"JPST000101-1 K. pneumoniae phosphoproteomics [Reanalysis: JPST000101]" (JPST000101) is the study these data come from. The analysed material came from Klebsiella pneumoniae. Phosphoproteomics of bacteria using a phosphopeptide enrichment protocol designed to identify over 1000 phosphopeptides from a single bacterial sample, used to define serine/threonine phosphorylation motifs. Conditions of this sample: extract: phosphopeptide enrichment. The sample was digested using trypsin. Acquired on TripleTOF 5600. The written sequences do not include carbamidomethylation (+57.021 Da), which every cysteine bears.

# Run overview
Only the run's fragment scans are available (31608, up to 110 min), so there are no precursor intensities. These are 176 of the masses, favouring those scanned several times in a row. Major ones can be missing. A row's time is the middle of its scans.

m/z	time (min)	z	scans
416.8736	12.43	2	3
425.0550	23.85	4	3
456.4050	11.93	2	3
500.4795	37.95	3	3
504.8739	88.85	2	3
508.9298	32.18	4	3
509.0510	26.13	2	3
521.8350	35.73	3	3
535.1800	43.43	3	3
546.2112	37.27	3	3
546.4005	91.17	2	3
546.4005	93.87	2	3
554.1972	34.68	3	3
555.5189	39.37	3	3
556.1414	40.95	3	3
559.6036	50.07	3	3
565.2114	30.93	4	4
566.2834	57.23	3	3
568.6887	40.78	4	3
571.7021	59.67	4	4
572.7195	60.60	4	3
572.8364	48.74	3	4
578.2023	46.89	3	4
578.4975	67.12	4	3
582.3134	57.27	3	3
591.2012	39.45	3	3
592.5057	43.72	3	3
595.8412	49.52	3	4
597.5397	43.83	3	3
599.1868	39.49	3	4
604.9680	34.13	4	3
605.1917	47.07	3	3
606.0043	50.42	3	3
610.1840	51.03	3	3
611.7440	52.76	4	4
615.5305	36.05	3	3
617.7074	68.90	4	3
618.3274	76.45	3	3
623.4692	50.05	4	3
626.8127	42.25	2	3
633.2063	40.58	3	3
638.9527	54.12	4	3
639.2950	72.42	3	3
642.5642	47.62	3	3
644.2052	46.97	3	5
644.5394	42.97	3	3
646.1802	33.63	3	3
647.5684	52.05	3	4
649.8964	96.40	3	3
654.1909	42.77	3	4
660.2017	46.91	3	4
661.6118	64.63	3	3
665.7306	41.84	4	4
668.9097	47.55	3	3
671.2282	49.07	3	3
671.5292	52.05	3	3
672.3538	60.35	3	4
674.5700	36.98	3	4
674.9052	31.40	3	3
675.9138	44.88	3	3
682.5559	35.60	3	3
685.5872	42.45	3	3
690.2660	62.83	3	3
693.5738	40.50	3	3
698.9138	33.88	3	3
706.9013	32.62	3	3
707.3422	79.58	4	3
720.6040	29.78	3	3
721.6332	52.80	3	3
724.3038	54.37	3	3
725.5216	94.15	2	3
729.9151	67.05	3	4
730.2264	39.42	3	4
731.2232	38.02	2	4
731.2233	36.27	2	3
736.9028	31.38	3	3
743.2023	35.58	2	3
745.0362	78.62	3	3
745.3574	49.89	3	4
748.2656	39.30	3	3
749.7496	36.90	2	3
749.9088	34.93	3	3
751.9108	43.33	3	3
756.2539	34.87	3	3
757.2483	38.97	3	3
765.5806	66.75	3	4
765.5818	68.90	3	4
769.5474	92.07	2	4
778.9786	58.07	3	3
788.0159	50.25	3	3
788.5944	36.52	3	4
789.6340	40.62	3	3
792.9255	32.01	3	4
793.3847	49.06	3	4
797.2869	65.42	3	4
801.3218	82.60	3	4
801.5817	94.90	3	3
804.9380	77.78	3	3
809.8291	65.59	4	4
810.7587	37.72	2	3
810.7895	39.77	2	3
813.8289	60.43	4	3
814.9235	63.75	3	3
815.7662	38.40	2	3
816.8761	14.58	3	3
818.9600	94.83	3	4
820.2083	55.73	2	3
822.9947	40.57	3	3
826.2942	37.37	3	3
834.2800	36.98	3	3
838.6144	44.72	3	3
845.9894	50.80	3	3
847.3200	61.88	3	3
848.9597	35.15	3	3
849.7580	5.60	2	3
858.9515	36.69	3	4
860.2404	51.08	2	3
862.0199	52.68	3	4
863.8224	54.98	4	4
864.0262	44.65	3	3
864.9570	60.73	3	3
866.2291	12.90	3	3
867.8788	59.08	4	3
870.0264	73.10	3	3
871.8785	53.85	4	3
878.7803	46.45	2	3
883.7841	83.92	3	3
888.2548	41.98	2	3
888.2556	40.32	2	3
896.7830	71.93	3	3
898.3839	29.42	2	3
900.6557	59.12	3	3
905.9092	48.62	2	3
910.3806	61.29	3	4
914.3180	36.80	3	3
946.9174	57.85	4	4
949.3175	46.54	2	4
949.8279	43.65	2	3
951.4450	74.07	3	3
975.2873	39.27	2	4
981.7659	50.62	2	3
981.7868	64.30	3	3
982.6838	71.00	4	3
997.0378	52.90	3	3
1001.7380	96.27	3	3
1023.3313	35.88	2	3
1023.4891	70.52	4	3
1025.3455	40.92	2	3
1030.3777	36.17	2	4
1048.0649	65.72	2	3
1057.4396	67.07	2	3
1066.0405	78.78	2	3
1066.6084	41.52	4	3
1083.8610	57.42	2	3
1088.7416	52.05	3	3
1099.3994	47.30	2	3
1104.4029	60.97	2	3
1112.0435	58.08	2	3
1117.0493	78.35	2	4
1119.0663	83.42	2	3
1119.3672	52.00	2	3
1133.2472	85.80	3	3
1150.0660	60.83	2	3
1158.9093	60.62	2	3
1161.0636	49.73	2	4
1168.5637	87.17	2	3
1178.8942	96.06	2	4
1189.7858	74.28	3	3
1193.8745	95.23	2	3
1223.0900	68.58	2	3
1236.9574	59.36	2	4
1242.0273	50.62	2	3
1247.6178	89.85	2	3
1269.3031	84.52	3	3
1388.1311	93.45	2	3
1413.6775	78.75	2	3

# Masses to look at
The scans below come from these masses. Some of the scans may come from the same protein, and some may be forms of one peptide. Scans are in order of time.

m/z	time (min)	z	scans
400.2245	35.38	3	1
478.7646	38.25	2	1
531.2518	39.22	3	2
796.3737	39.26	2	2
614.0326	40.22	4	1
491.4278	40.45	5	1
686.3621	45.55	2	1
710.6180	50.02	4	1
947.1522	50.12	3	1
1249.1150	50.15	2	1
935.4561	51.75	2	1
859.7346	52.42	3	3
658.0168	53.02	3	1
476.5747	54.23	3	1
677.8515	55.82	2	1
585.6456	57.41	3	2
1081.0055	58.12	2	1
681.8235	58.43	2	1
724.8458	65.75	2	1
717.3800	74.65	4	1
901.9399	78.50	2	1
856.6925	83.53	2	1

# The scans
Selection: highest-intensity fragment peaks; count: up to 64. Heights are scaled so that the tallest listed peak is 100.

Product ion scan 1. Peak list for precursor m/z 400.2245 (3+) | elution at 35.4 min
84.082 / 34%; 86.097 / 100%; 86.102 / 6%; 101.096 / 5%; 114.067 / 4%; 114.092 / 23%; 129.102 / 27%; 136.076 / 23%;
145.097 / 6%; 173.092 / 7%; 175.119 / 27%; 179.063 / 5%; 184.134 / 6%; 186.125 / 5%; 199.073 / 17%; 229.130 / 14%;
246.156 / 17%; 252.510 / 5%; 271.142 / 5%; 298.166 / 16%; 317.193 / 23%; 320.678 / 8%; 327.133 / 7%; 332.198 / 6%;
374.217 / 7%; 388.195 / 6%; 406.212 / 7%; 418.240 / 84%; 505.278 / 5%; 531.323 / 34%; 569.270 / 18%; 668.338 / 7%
Peptide call: GGKYYVITAAR 0.99
From: DUF1471 domain-containing protein (H7U16_09620, A0A7X1HWT5)
Marked peaks: 84.082 [imm(K-NH3)] | 86.097 [imm(L/I)] | 136.076 [imm(Y)] | 145.097 [internal TA-CO] | 173.092 [internal TA] | 175.119 [y1] | 186.125 [internal GK] | 229.130 [y2-NH3] | 246.156 [y2] | 317.193 [y3] | 327.133 [internal YY] | 388.195 [b4-H2O] | 406.212 [b4] | 418.240 [y4] | 531.323 [y5] | 569.270 [b5] | 668.338 [b6]

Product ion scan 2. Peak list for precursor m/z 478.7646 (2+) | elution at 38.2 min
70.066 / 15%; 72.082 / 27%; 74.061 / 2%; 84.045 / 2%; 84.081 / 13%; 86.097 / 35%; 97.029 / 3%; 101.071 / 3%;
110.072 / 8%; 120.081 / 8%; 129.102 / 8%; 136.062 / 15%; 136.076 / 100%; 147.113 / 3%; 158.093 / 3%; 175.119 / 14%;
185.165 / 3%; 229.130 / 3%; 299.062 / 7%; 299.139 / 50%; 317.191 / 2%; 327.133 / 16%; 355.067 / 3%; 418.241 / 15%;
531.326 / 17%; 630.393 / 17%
Compared with scan 1, this peptide measures about 242.14 Da lighter. The peaks in common include that scan's y1, y3, y4 and y5. Shifted by that mass: scan 1's b5 to 327.133 (b2 here).
Peptide call: YYVITAAR 0.99
From: DUF1471 domain-containing protein (H7U16_09620, A0A7X1HWT5)
Marked peaks: 72.082 [imm(V)] | 74.061 [imm(T)] | 86.097 [imm(L/I)] | 136.076 [imm(Y)] | 158.093 [y1-NH3] | 175.119 [y1] | 229.130 [y2-NH3] | 299.139 [a2] | 317.191 [y3] | 327.133 [b2] | 418.241 [y4] | 531.326 [y5] | 630.393 [y6]

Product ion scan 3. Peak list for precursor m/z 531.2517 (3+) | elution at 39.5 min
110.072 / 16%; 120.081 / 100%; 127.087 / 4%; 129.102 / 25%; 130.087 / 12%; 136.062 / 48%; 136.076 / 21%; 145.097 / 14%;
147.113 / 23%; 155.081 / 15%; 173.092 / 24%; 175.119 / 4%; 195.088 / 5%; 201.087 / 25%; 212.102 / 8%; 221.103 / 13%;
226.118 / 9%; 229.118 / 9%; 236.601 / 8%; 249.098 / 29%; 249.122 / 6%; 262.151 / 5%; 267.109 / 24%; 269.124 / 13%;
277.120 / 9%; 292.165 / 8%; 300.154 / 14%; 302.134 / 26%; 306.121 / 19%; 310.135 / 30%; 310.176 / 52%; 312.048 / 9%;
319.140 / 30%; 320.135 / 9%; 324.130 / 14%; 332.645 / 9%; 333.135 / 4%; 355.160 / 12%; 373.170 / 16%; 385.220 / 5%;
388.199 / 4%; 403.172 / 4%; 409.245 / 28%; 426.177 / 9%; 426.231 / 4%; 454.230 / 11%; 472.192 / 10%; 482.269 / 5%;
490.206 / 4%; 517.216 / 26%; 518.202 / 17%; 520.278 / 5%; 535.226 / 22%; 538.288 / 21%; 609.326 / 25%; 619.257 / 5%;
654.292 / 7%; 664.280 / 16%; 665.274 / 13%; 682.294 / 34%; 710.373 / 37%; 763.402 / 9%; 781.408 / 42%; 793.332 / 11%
Peptide call: EHGPNFEATAEVYK 0.99
From: DUF1471 domain-containing protein (H7U16_09620, A0A7X1HWT5)
Marked peaks: 110.072 [imm(H)] | 120.081 [imm(F)] | 127.087 [internal GP-CO] | 129.102 [y1-H2O] | 130.087 [y1-NH3] | 136.076 [imm(Y)] | 145.097 [internal AT-CO] | 147.113 [y1] | 155.081 [internal GP] | 173.092 [internal AT] | 195.088 [internal HG] | 201.087 [internal EA] | 212.102 [internal PN] | 229.118 [internal EV] | 249.098 [b2-H2O] | 249.122 [internal FE-CO] | 267.109 [b2] | 269.124 [internal GPN] | 277.120 [internal FE] | 292.165 [y2-H2O] | 300.154 [internal AEV] | 302.134 [internal EAT] | 306.121 [b3-H2O] | 310.176 [y2] | 324.130 [b3] | 332.645 [b6-H2O²⁺] | 333.135 [b6-NH3²⁺] | 373.170 [internal EATA] | 403.172 [b4-H2O] | 409.245 [y3] | 517.216 [b5-H2O] | 518.202 [b5-NH3] | 520.278 [y4-H2O] | 535.226 [b5] | 538.288 [y4] | 609.326 [y5] | 664.280 [b6-H2O] | 665.274 [b6-NH3] | 682.294 [b6] | 710.373 [y6] | 763.402 [y7-H2O] | 781.408 [y7] | 793.332 [b7-H2O]

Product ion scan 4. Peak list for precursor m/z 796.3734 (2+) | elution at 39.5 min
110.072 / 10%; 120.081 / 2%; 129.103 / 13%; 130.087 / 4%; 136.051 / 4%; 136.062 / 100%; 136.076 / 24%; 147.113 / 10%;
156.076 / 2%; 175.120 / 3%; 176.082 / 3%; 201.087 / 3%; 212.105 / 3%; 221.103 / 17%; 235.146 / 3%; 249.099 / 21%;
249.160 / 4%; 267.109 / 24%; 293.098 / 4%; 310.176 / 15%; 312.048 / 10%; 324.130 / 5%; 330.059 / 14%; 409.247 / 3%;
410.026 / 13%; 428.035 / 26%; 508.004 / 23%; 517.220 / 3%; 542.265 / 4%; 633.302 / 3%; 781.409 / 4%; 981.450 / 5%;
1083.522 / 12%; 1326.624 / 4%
The same neutral mass as scan 3, at another charge and at about the same time. Shared peaks include that scan's b2, b3, y1, y2, y3 and y7.
Peptide call: EHGPNFEATAEVYK 0.90
From: DUF1471 domain-containing protein (H7U16_09620, A0A7X1HWT5)
Marked peaks: 110.072 [imm(H)] | 120.081 [imm(F)] | 129.103 [y1-H2O] | 130.087 [y1-NH3] | 136.076 [imm(Y)] | 147.113 [y1] | 249.099 [b2-H2O] | 267.109 [b2] | 310.176 [y2] | 324.130 [b3] | 409.247 [y3] | 517.220 [b5-H2O] | 781.409 [y7]

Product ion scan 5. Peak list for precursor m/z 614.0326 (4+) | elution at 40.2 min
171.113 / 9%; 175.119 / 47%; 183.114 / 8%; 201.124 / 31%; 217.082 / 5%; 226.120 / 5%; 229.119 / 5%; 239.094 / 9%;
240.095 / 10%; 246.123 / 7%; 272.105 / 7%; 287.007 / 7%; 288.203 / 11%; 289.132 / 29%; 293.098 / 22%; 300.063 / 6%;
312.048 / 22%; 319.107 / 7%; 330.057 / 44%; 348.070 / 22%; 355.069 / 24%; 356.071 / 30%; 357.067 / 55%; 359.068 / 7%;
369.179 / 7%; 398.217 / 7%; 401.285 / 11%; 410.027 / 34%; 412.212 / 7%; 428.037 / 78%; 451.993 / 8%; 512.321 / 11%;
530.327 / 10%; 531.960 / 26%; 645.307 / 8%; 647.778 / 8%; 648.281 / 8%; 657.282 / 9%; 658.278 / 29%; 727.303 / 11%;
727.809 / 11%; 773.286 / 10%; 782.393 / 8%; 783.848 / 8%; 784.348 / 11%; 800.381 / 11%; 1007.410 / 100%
Peptide call: LGSESWQVLSACKPHDCGHER 0.90
From: C-lysozyme inhibitor (ivy, A0A2U0MHC2)
Marked peaks: 171.113 [b2] | 175.119 [y1] | 319.107 [internal SAC] | 369.179 [b4-H2O] | 648.281 [y10²⁺] | 658.278 [y5] | 727.303 [y12²⁺] | 727.809 [y12²⁺ 13C] | 773.286 [y6] | 783.848 [y13²⁺] | 784.348 [y13²⁺ 13C] | 1007.410 [y8]

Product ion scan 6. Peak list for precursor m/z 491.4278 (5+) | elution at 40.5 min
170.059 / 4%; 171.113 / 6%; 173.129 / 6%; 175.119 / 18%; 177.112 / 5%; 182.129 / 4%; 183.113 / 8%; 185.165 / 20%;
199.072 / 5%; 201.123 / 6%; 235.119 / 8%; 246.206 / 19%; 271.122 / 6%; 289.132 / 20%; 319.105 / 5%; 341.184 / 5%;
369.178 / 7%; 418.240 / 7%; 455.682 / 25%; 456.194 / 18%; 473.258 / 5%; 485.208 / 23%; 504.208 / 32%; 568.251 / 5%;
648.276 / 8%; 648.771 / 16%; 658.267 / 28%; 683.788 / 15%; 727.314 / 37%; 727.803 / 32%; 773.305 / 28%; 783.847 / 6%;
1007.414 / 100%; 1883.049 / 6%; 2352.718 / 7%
Same neutral mass as scan 5, at another charge and at about the same time. The peaks in common include scan 5's b2, y1, y5, y8, y10²⁺, y12²⁺ and y13²⁺.
Peptide call: LGSESWQVLSACKPHDCGHER 0.99
From: C-lysozyme inhibitor (ivy, A0A2U0MHC2)
Marked peaks: 171.113 [b2] | 173.129 [internal LS-CO] | 175.119 [y1] | 183.113 [internal LS-H2O] | 201.123 [internal LS] | 235.119 [internal PH] | 289.132 [internal CK] | 319.105 [internal SAC] | 369.178 [b4-H2O] | 455.682 [y7²⁺] | 456.194 [y11³⁺] | 485.208 [y12³⁺] | 504.208 [y8²⁺] | 568.251 [y9²⁺] | 648.276 [y10²⁺] | 658.267 [y5] | 683.788 [y11²⁺] | 727.314 [y12²⁺] | 773.305 [y6] | 783.847 [y13²⁺] | 1007.414 [y8]

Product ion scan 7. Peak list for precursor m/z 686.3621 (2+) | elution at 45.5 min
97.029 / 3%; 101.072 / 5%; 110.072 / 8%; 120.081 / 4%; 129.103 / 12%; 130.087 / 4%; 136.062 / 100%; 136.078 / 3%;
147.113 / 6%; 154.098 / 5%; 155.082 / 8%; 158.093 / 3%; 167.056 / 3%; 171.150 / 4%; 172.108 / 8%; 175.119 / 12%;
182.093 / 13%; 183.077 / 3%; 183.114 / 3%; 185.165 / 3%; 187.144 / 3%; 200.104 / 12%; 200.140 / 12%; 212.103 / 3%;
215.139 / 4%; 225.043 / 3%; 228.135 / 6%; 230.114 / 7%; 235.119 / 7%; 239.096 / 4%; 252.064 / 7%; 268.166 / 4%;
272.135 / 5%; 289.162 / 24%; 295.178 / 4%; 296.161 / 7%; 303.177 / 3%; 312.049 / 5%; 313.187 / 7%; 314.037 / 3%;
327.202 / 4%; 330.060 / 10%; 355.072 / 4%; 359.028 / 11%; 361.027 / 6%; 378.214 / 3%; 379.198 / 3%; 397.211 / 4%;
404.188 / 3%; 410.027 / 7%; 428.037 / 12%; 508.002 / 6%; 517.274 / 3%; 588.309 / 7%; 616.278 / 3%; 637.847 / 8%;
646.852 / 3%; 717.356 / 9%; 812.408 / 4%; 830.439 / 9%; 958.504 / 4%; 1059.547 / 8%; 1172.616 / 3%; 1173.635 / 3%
Peptide call: QAITQLEALDNR 0.90
From: Outer membrane protein assembly factor BamD (bamD, A0A9Q4RR01)
Marked peaks: 101.072 [a1] | 158.093 [y1-NH3] | 172.108 [a2] | 175.119 [y1] | 182.093 [b2-H2O] | 183.077 [b2-NH3] | 200.104 [b2] | 272.135 [y2-NH3] | 289.162 [y2] | 295.178 [b3-H2O] | 296.161 [b3-NH3] | 313.187 [b3] | 397.211 [b4-NH3] | 404.188 [y3] | 517.274 [y4] | 588.309 [y5] | 717.356 [y6] | 830.439 [y7] | 958.504 [y8] | 1059.547 [y9] | 1172.616 [y10]

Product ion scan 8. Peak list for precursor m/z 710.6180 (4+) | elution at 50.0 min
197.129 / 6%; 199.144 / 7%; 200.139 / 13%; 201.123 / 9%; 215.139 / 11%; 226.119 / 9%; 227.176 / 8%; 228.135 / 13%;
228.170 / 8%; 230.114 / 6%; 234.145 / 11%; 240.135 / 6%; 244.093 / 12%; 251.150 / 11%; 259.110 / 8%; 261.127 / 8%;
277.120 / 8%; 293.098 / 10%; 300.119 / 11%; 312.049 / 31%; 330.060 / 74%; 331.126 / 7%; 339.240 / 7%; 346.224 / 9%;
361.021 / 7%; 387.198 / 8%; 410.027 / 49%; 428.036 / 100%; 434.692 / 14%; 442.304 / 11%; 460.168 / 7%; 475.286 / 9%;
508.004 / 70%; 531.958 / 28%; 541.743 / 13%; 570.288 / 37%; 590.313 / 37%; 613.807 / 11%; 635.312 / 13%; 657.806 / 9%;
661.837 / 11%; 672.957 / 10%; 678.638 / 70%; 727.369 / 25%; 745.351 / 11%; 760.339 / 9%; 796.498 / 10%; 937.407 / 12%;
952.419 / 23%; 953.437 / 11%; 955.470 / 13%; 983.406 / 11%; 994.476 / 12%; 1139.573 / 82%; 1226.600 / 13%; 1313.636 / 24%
Peptide call: LTKVGPISVGPSGGEFSSPSDLHDQLSK 0.90
From: DUF1471 domain-containing protein (H7U16_09620, A0A7X1HWT5)
Marked peaks: 197.129 [b2-H2O] | 215.139 [b2] | 234.145 [y2] | 244.093 [internal GGE] | 300.119 [internal PSD] | 331.126 [internal SGGE] | 346.224 [b7-H2O²⁺] | 442.304 [b4] | 475.286 [y4] | 570.288 [y10²⁺] | 590.313 [y5] | 613.807 [y11²⁺] | 727.369 [y6] | 796.498 [b8] | 955.470 [y8] | 1139.573 [y10] | 1226.600 [y11] | 1313.636 [y12]

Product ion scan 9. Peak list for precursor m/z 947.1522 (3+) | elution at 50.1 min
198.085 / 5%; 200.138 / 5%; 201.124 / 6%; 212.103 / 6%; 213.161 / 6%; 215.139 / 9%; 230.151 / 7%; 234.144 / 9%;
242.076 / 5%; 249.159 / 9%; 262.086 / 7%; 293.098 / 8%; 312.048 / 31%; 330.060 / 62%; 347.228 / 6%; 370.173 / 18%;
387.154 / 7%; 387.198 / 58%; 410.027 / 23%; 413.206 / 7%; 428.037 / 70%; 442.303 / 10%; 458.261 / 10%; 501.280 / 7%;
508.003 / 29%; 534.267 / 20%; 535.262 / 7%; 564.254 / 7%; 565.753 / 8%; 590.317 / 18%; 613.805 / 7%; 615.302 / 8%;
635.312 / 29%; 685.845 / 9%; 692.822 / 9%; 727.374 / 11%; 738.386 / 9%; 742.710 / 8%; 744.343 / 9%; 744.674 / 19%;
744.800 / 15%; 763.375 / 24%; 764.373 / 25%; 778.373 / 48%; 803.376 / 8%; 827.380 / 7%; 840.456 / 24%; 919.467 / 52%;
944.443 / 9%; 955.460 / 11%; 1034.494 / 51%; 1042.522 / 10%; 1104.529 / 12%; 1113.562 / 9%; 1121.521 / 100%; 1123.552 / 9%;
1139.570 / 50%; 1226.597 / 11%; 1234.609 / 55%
Same neutral mass as scan 8, in a different charge state and at about the same time. Recurring here: scan 8's b2, b4, y2, y5, y6, y10, y11 and y11²⁺.
Peptide call: LTKVGPISVGPSGGEFSSPSDLHDQLSK 0.90
From: DUF1471 domain-containing protein (H7U16_09620, A0A7X1HWT5)
Marked peaks: 215.139 [b2] | 234.144 [y2] | 347.228 [y3] | 442.303 [b4] | 458.261 [y4-NH3] | 590.317 [y5] | 613.805 [y11²⁺] | 727.374 [y6] | 840.456 [y7] | 944.443 [y18²⁺] | 1042.522 [y9] | 1139.570 [y10] | 1226.597 [y11]

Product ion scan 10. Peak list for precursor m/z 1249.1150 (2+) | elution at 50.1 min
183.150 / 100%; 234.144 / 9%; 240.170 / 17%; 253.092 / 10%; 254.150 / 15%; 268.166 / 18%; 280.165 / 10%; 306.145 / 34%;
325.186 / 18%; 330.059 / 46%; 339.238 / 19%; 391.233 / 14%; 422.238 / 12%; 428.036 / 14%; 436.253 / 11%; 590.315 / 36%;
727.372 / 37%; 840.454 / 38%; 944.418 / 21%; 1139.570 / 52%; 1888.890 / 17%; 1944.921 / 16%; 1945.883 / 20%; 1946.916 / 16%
Compared with scan 9, this peptide measures about 342.22 Da lighter. Recurring here: scan 9's y2, y5, y6, y7 and y10.
Peptide call: VGPISVGPSGGEFSSPSDLHDQLSK 0.90
From: DUF1471 domain-containing protein (H7U16_09620, A0A7X1HWT5)
Marked peaks: 234.144 [y2] | 254.150 [b3] | 268.166 [internal GPI] | 436.253 [b5-H2O] | 590.315 [y5] | 727.372 [y6] | 840.454 [y7] | 1139.570 [y10]

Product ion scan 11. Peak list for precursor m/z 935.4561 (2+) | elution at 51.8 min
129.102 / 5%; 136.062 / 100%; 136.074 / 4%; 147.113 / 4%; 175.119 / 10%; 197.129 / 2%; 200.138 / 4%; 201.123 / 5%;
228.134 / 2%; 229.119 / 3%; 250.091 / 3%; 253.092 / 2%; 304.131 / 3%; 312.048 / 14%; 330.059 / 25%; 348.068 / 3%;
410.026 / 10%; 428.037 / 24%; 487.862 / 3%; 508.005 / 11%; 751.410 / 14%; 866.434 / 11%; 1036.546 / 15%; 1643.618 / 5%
Peptide call: GVM[Oxidation]TDSGAVAVDTGIFTGR 0.90
From: Phosphoenolpyruvate carboxykinase (ATP) (pckA_2, A0A377W428)
Marked peaks: 129.102 [a2] | 175.119 [y1] | 228.134 [internal GAV] | 304.131 [b3] | 751.410 [y7] | 866.434 [y8] | 1036.546 [y10]

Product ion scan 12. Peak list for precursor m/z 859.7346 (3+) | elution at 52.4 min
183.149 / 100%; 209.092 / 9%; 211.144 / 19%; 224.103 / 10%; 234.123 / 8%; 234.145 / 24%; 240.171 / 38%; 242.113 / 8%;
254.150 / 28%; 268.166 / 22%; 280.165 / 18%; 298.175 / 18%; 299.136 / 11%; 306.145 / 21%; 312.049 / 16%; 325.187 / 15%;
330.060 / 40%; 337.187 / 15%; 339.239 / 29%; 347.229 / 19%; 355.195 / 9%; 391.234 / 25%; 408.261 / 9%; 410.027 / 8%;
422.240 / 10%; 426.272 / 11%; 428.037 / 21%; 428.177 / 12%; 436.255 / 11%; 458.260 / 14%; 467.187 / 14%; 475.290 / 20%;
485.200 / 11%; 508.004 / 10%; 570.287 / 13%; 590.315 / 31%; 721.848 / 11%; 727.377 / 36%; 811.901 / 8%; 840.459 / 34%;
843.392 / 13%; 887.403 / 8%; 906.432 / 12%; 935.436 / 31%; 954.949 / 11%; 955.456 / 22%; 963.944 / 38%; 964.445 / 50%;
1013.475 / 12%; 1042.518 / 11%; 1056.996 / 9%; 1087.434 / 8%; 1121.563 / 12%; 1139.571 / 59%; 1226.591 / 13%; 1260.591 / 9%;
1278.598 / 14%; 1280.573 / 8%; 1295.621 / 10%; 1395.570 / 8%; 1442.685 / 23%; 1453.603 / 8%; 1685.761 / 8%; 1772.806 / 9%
Against scan 10, the neutral mass is about 79.97 Da heavier. The peaks in common include scan 10's b3, y2, y5, y6, y7 and y10.
Peptide call: VGPISVGPSGGEFS[Phospho]SPSDLHDQLSK 0.65 / VGPISVGPSGGEFSS[Phospho]PSDLHDQLSK 0.30
Too few site-determining ions to place the modification firmly.
From: DUF1471 domain-containing protein (H7U16_09620, A0A7X1HWT5)
Marked peaks (best match): 183.149 [internal PI-CO] | 211.144 [internal PI] | 224.103 [internal GPS-H2O] | 234.145 [y2] | 242.113 [internal GPS] | 254.150 [b3] | 268.166 [internal GPI] | 280.165 [internal PIS-H2O] | 298.175 [internal PIS] | 299.136 [internal GPSG] | 347.229 [y3] | 355.195 [internal GPIS] | 428.177 [internal PSGGE] | 436.255 [b5-H2O] | 458.260 [y4-NH3] | 475.290 [y4] | 570.287 [y10²⁺] | 590.315 [y5] | 721.848 [y13-H3PO4²⁺] | 727.377 [y6] | 840.459 [y7] | 843.392 [y16-H3PO4²⁺] | 935.436 [y18-H3PO4²⁺] | 963.944 [y19-H3PO4²⁺] | 964.445 [y19-H3PO4²⁺ 13C] | 1013.475 [y20-H3PO4²⁺] | 1042.518 [y9] | 1056.996 [y21-H3PO4²⁺] | 1121.563 [y10-H2O] | 1139.571 [y10] | 1295.621 [y12-H3PO4] | 1442.685 [y13-H3PO4] | 1772.806 [y17-H3PO4]

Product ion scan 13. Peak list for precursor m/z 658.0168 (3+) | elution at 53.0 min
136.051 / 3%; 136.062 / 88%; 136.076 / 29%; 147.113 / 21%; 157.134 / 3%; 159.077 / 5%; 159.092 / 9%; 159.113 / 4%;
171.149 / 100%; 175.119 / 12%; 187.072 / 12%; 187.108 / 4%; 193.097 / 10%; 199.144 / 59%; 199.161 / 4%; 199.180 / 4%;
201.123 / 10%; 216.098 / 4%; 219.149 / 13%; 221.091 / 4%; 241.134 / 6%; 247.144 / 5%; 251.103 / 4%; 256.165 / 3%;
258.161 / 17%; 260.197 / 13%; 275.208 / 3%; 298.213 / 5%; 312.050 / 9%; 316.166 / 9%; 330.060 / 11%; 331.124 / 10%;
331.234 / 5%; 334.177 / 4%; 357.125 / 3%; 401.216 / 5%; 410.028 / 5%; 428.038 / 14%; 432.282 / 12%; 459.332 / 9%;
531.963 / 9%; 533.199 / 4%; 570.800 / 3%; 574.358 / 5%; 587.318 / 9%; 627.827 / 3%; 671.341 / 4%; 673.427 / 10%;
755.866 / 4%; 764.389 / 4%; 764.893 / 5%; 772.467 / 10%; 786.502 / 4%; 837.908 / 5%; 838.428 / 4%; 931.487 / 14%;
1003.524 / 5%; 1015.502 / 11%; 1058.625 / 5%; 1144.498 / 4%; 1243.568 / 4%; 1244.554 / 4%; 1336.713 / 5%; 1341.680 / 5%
Peptide call: VVVFSVSNHEEDVVTALK 0.99
From: Two-component system response regulator NarL (narL, A0A5C2LJB7)
Marked peaks: 147.113 [y1] | 171.149 [a2] | 199.144 [b2] | 260.197 [y2] | 298.213 [b3] | 316.166 [internal VFS-H2O] | 331.234 [y3] | 334.177 [internal VFS] | 432.282 [y4] | 570.800 [y10²⁺] | 627.827 [y11²⁺] | 671.341 [y12²⁺] | 755.866 [y14-NH3²⁺] | 764.389 [y14²⁺] | 764.893 [y14²⁺ 13C] | 1003.524 [y9] | 1341.680 [y12]
Probably mixed in: VVGYSQDYSNAIVDAIKK (3+, m/z 657.35): 256.165 [b3] | 275.208 [y2] | 459.332 [y4] | 574.358 [y5] | 673.427 [y6] | 1058.625 [y10] | 1336.713 [y12]

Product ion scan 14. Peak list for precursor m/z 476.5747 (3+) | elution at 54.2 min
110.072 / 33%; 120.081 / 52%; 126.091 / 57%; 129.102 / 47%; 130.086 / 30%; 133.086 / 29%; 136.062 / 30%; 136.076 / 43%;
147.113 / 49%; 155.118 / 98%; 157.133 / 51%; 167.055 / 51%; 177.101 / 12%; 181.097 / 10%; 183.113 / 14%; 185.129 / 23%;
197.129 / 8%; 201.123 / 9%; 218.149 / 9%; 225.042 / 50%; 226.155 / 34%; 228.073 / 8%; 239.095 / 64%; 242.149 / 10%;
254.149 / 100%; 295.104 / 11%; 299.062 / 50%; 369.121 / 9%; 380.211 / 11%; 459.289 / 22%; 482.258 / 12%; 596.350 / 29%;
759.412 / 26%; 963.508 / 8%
Peptide call: S[Phospho]LALGFYHQLAK 0.99
From: Fatty acid metabolism regulator protein (fadR, A6TAW6)
Marked peaks: 110.072 [imm(H)] | 120.081 [imm(F)] | 129.102 [y1-H2O] | 130.086 [y1-NH3] | 136.076 [imm(Y)] | 147.113 [y1] | 157.133 [internal LA-CO] | 183.113 [b2-H3PO4] | 185.129 [internal LA] | 201.123 [y2-NH3] | 218.149 [y2] | 242.149 [internal QL] | 254.149 [b3-H3PO4] | 380.211 [y6²⁺] | 459.289 [y4] | 482.258 [y8²⁺] | 596.350 [y5] | 759.412 [y6] | 963.508 [y8]

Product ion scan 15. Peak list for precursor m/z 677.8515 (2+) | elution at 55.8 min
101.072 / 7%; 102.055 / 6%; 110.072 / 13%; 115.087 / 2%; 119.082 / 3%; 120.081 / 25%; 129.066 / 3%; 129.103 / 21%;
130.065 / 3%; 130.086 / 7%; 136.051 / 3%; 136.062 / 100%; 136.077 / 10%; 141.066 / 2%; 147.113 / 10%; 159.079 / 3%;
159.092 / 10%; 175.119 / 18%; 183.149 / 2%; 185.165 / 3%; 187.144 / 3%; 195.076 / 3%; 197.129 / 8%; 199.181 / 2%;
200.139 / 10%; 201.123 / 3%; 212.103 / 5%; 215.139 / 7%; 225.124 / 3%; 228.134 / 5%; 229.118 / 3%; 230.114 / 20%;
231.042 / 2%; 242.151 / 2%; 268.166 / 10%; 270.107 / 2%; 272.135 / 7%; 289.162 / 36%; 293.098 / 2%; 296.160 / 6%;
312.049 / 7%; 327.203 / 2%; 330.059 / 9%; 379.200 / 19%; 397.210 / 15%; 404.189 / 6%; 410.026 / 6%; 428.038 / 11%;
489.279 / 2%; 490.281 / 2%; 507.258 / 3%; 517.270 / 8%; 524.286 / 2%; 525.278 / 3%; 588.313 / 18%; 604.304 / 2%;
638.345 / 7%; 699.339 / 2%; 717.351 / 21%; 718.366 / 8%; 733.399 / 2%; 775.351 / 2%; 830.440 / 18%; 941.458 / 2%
Against scan 7, this peptide measures about 17.02 Da lighter. Shared peaks include scan 7's y1, y2, y3, y4, y5, y6 and y7. Moved by the same mass: scan 7's b3 to 296.160.
Peptide call: [Gln->pyro-Glu]-QAITQLEALDNR 0.99
From: Outer membrane protein assembly factor BamD (bamD, A0A9Q4RR01)
Marked peaks: 101.072 [imm(Q)] | 102.055 [imm(E)] | 175.119 [y1] | 268.166 [a3] | 272.135 [y2-NH3] | 289.162 [y2] | 296.160 [b3] | 379.200 [b4-H2O] | 397.210 [b4] | 404.189 [y3] | 507.258 [b5-H2O] | 517.270 [y4] | 588.313 [y5] | 638.345 [b6] | 699.339 [y6-H2O] | 717.351 [y6] | 830.440 [y7] | 941.458 [y8-NH3]

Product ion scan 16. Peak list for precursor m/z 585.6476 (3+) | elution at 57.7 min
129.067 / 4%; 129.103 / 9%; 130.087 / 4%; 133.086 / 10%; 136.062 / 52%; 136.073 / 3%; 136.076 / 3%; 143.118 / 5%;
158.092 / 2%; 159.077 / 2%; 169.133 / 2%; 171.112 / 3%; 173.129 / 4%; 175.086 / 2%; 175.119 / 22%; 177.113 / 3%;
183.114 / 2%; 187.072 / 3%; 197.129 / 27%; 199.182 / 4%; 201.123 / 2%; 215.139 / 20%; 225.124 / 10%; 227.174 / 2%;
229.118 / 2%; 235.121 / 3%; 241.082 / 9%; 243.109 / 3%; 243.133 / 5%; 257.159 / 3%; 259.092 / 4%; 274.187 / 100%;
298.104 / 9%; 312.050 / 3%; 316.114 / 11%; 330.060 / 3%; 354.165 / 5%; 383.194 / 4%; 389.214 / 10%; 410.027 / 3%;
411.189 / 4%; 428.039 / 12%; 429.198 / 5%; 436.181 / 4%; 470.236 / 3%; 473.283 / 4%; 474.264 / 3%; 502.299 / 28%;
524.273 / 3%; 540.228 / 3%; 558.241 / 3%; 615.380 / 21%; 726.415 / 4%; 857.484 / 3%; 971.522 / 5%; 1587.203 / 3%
Peptide call: EIEEGLINNQILDVR 0.95
From: DNA-directed RNA polymerase subunit omega (rpoZ, A6TFP8)
Marked peaks: 143.118 [internal GL-CO] | 158.092 [y1-NH3] | 159.077 [internal EG-CO] | 171.112 [internal GL] | 175.119 [y1] | 187.072 [internal EG] | 199.182 [internal LI-CO] | 201.123 [internal LD-CO] | 215.139 [a2] | 225.124 [b2-H2O] | 227.174 [internal LI] | 229.118 [internal LD] | 241.082 [internal EE-H2O] | 243.109 [internal NQ] | 243.133 [b2] | 257.159 [y2-NH3] | 259.092 [internal EE] | 274.187 [y2] | 298.104 [internal EEG-H2O] | 316.114 [internal EEG] | 354.165 [b3-H2O] | 389.214 [y3] | 429.198 [internal IEEG] | 470.236 [internal INNQ] | 502.299 [y4] | 540.228 [b5-H2O] | 558.241 [b5] | 615.380 [y5] | 726.415 [y6-NH3] | 857.484 [y7] | 971.522 [y8]

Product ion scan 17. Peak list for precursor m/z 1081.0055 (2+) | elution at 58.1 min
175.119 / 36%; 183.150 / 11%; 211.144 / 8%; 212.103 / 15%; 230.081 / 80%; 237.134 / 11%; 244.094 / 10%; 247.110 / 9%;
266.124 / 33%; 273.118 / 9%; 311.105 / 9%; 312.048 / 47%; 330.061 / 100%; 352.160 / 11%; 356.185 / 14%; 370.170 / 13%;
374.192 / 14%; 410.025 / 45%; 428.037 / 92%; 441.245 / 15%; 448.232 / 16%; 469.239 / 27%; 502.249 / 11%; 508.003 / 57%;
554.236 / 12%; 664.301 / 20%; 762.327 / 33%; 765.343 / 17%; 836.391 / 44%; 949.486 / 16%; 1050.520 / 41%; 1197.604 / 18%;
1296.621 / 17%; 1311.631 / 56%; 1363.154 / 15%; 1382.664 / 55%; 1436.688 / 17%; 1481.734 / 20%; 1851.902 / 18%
Peptide call: YM[Oxidation]PSGGAVANFTLATSESWR 0.99
From: Single-stranded DNA-binding protein 1 (ssb1, A6TGW7)
Marked peaks: 175.119 [y1] | 247.110 [b2-CH4SO] | 273.118 [internal SGGA] | 311.105 [b2] | 370.170 [internal PSGGA] | 448.232 [y3] | 469.239 [internal PSGGAV] | 664.301 [y5] | 765.343 [y6] | 836.391 [y7] | 949.486 [y8] | 1050.520 [y9] | 1197.604 [y10] | 1311.631 [y11] | 1382.664 [y12] | 1481.734 [y13]

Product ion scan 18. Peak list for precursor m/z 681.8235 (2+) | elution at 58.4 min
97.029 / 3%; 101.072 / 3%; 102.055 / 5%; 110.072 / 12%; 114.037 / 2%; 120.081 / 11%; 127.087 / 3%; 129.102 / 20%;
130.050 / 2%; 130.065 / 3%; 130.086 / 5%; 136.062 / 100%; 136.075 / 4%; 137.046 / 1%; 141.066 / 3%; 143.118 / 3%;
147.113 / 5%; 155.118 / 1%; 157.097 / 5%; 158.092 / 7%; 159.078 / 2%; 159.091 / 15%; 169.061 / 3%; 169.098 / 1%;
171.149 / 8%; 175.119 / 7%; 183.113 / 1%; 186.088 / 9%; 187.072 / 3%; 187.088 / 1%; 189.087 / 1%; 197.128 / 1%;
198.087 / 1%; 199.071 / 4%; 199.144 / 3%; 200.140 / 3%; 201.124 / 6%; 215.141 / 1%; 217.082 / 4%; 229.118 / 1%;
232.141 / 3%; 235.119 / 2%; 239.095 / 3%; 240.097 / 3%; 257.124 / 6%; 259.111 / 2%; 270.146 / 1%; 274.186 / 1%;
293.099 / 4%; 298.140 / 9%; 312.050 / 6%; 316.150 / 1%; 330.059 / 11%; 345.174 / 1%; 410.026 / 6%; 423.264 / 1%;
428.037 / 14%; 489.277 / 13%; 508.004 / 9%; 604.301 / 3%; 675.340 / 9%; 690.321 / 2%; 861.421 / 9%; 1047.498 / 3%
Peptide call: DTVWWADSGLGR 0.99
From: Phosphoenolpyruvate carboxykinase (ATP) (pckA_2, A0A377W428)
Marked peaks: 158.092 [y1-NH3] | 159.091 [imm(W)] | 175.119 [y1] | 189.087 [a2] | 199.071 [b2-H2O] | 217.082 [b2] | 232.141 [y2] | 298.140 [b3-H2O] | 316.150 [b3] | 489.277 [y5] | 604.301 [y6] | 675.340 [y7] | 861.421 [y8] | 1047.498 [y9]

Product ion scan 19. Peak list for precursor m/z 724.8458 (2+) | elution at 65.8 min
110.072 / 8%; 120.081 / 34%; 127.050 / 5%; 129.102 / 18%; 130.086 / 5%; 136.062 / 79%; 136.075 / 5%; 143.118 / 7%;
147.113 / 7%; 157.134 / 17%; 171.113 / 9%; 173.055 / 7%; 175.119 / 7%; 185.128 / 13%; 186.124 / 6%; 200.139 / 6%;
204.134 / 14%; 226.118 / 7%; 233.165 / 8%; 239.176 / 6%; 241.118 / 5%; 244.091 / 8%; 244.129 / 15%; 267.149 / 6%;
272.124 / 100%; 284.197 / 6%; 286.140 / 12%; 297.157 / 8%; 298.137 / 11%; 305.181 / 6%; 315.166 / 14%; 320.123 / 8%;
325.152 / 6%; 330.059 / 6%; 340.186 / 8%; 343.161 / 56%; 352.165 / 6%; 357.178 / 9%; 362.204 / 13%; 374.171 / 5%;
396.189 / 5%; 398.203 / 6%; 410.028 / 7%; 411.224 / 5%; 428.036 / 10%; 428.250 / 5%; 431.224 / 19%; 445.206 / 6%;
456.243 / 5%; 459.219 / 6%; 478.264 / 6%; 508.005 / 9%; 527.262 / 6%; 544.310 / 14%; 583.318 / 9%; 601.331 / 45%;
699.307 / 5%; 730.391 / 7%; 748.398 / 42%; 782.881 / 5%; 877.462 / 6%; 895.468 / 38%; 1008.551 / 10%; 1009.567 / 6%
Peptide call: GDVAIFFGLS[Phospho]GTGK 0.50 / GDVALFFGLS[Phospho]GTGK 0.50
Mass alone cannot separate the I and L versions.
From: Phosphoenolpyruvate carboxykinase (ATP) (pckA_2, A0A377W428)
Marked peaks (best match): 120.081 [imm(F)] | 129.102 [y1-H2O] | 130.086 [y1-NH3] | 143.118 [internal VA-CO] | 147.113 [y1] | 157.134 [internal AI-CO] | 171.113 [internal VA] | 173.055 [b2] | 185.128 [internal AI] | 186.124 [y2-H2O] | 204.134 [y2] | 244.129 [a3] | 272.124 [b3] | 284.197 [internal VAI] | 286.140 [internal DVA] | 305.181 [y3] | 315.166 [a4] | 325.152 [b4-H2O] | 343.161 [b4] | 352.165 [internal FFG] | 362.204 [y4] | 428.250 [a5] | 431.224 [y5-H3PO4] | 456.243 [b5] | 544.310 [y6-H3PO4] | 601.331 [y7-H3PO4] | 699.307 [y7] | 748.398 [y8-H3PO4] | 895.468 [y9-H3PO4] | 1008.551 [y10-H3PO4]

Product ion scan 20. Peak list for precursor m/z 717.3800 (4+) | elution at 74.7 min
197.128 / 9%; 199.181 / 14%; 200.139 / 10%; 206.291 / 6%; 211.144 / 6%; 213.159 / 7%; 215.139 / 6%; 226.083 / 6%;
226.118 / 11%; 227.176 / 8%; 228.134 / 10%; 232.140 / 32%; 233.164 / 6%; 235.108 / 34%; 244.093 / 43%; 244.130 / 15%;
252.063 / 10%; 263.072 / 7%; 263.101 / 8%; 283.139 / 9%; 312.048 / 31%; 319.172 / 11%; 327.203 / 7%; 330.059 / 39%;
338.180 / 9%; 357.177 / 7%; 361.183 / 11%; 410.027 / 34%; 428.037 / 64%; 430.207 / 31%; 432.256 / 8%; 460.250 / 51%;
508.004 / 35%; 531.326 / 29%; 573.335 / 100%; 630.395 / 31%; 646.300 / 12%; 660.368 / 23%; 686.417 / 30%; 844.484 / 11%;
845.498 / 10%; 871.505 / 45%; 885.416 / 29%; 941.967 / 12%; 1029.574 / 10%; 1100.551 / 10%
Peptide call: DKWPSTEQYAGHLQQLIGQILVEGR 0.90
From: TetR/AcrR family transcriptional regulator (FZ928_06005, A0A5C2LL20)
Marked peaks: 226.118 [b2-H2O] | 232.140 [y2] | 244.130 [b2] | 361.183 [y3] | 430.207 [b3] | 460.250 [y4] | 573.335 [y5] | 686.417 [y6] | 871.505 [y8] | 885.416 [b15²⁺] | 941.967 [b16²⁺]
Probably mixed in: DM[Oxidation]VNELASEINADVVVIGSR (3+, m/z 716.36): 319.172 [y3] | 432.256 [y4] | 531.326 [y5] | 630.395 [y6] | 844.484 [y8] | 1029.574 [y10]

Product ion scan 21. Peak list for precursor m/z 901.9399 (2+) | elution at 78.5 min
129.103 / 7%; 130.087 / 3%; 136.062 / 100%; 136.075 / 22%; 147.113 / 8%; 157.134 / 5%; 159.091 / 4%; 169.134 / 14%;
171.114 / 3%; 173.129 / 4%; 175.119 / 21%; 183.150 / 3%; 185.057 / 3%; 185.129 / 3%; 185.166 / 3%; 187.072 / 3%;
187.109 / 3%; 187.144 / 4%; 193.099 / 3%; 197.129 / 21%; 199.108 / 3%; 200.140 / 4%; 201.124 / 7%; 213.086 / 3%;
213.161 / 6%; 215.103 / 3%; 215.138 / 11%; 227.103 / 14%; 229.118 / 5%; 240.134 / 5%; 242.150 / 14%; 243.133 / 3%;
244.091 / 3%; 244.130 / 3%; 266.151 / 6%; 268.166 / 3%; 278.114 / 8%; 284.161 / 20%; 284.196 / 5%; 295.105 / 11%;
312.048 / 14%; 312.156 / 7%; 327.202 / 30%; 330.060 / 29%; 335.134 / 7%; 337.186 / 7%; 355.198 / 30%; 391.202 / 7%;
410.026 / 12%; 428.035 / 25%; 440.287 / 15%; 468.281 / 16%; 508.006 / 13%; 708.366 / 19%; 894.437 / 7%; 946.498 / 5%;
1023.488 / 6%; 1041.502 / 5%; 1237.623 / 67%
Peptide call: TLS[Phospho]ALPVFADSLFADR 0.60 / T[Phospho]LSALPVFADSLFADR 0.40
Too few site-determining ions to place the modification firmly.
From: Heat-shock protein (BL124_00025470, A0A060VHY8)
Marked peaks (best match): 175.119 [y1] | 187.144 [a2] | 197.129 [b2-H2O] | 215.138 [b2] | 284.161 [b3-H3PO4] | 355.198 [b4-H3PO4] | 468.281 [b5-H3PO4] | 708.366 [y6] | 894.437 [y8] | 1023.488 [y9-H2O] | 1041.502 [y9] | 1237.623 [y11]

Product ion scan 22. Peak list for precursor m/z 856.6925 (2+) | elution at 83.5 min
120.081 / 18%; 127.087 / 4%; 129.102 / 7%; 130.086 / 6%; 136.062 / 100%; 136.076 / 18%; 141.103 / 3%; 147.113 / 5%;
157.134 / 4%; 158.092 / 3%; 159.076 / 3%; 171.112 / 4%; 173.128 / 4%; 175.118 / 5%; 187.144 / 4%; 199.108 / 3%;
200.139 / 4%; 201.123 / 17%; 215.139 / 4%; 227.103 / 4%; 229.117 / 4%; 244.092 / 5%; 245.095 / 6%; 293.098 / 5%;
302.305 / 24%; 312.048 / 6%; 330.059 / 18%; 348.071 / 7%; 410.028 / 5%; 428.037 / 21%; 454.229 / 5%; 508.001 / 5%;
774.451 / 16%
Peptide call: unknown

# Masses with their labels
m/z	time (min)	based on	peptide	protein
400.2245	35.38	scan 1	GGKYYVITAAR	DUF1471 domain-containing protein (A0A7X1HWT5)
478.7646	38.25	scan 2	YYVITAAR	DUF1471 domain-containing protein (A0A7X1HWT5)
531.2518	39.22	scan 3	EHGPNFEATAEVYK	DUF1471 domain-containing protein (A0A7X1HWT5)
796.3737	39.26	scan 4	EHGPNFEATAEVYK	DUF1471 domain-containing protein (A0A7X1HWT5)
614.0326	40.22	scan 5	LGSESWQVLSACKPHDCGHER	ivy
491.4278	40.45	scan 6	LGSESWQVLSACKPHDCGHER	ivy
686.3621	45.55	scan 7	QAITQLEALDNR	bamD
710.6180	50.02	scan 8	LTKVGPISVGPSGGEFSSPSDLHDQLSK	DUF1471 domain-containing protein (A0A7X1HWT5)
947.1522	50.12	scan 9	LTKVGPISVGPSGGEFSSPSDLHDQLSK	DUF1471 domain-containing protein (A0A7X1HWT5)
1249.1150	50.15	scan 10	VGPISVGPSGGEFSSPSDLHDQLSK	DUF1471 domain-containing protein (A0A7X1HWT5)
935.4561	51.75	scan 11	GVM[Oxidation]TDSGAVAVDTGIFTGR	Phosphoenolpyruvate carboxykinase (ATP) (A0A377W428)
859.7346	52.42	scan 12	VGPISVGPSGGEFS[Phospho]SPSDLHDQLSK (site uncertain)	DUF1471 domain-containing protein (A0A7X1HWT5)
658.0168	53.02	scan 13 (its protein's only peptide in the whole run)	VVVFSVSNHEEDVVTALK	narL (rests on one peptide)
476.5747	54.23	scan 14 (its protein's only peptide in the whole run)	S[Phospho]LALGFYHQLAK	fadR (rests on one peptide)
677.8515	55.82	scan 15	[Gln->pyro-Glu]-QAITQLEALDNR	bamD
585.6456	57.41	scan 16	EIEEGLINNQILDVR	rpoZ
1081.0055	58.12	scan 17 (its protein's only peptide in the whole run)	YM[Oxidation]PSGGAVANFTLATSESWR	ssb1 (rests on one peptide)
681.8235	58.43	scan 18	DTVWWADSGLGR	Phosphoenolpyruvate carboxykinase (ATP) (A0A377W428)
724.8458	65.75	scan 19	GDVAIFFGLS[Phospho]GTGK (I or L uncertain)	Phosphoenolpyruvate carboxykinase (ATP) (A0A377W428)
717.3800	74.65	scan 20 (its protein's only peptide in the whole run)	DKWPSTEQYAGHLQQLIGQILVEGR	TetR/AcrR family transcriptional regulator (A0A5C2LL20) (rests on one peptide)
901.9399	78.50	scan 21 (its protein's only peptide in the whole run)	TLS[Phospho]ALPVFADSLFADR (site uncertain)	Heat-shock protein (A0A060VHY8) (rests on one peptide)
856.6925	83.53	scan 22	unknown	-

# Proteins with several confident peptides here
- Scans 1, 2, 3, 4, 8, 9, 10 and 12: 5 peptides of DUF1471 domain-containing protein (H7U16_09620, A0A7X1HWT5). These scans cover residues 35-62 and 68-92 of its 92 residues.
- Scans 11, 18 and 19: 3 peptides of Phosphoenolpyruvate carboxykinase (ATP) (pckA_2, A0A377W428). These scans cover residues 47-65, 80-91 and 241-254 of its 578 residues.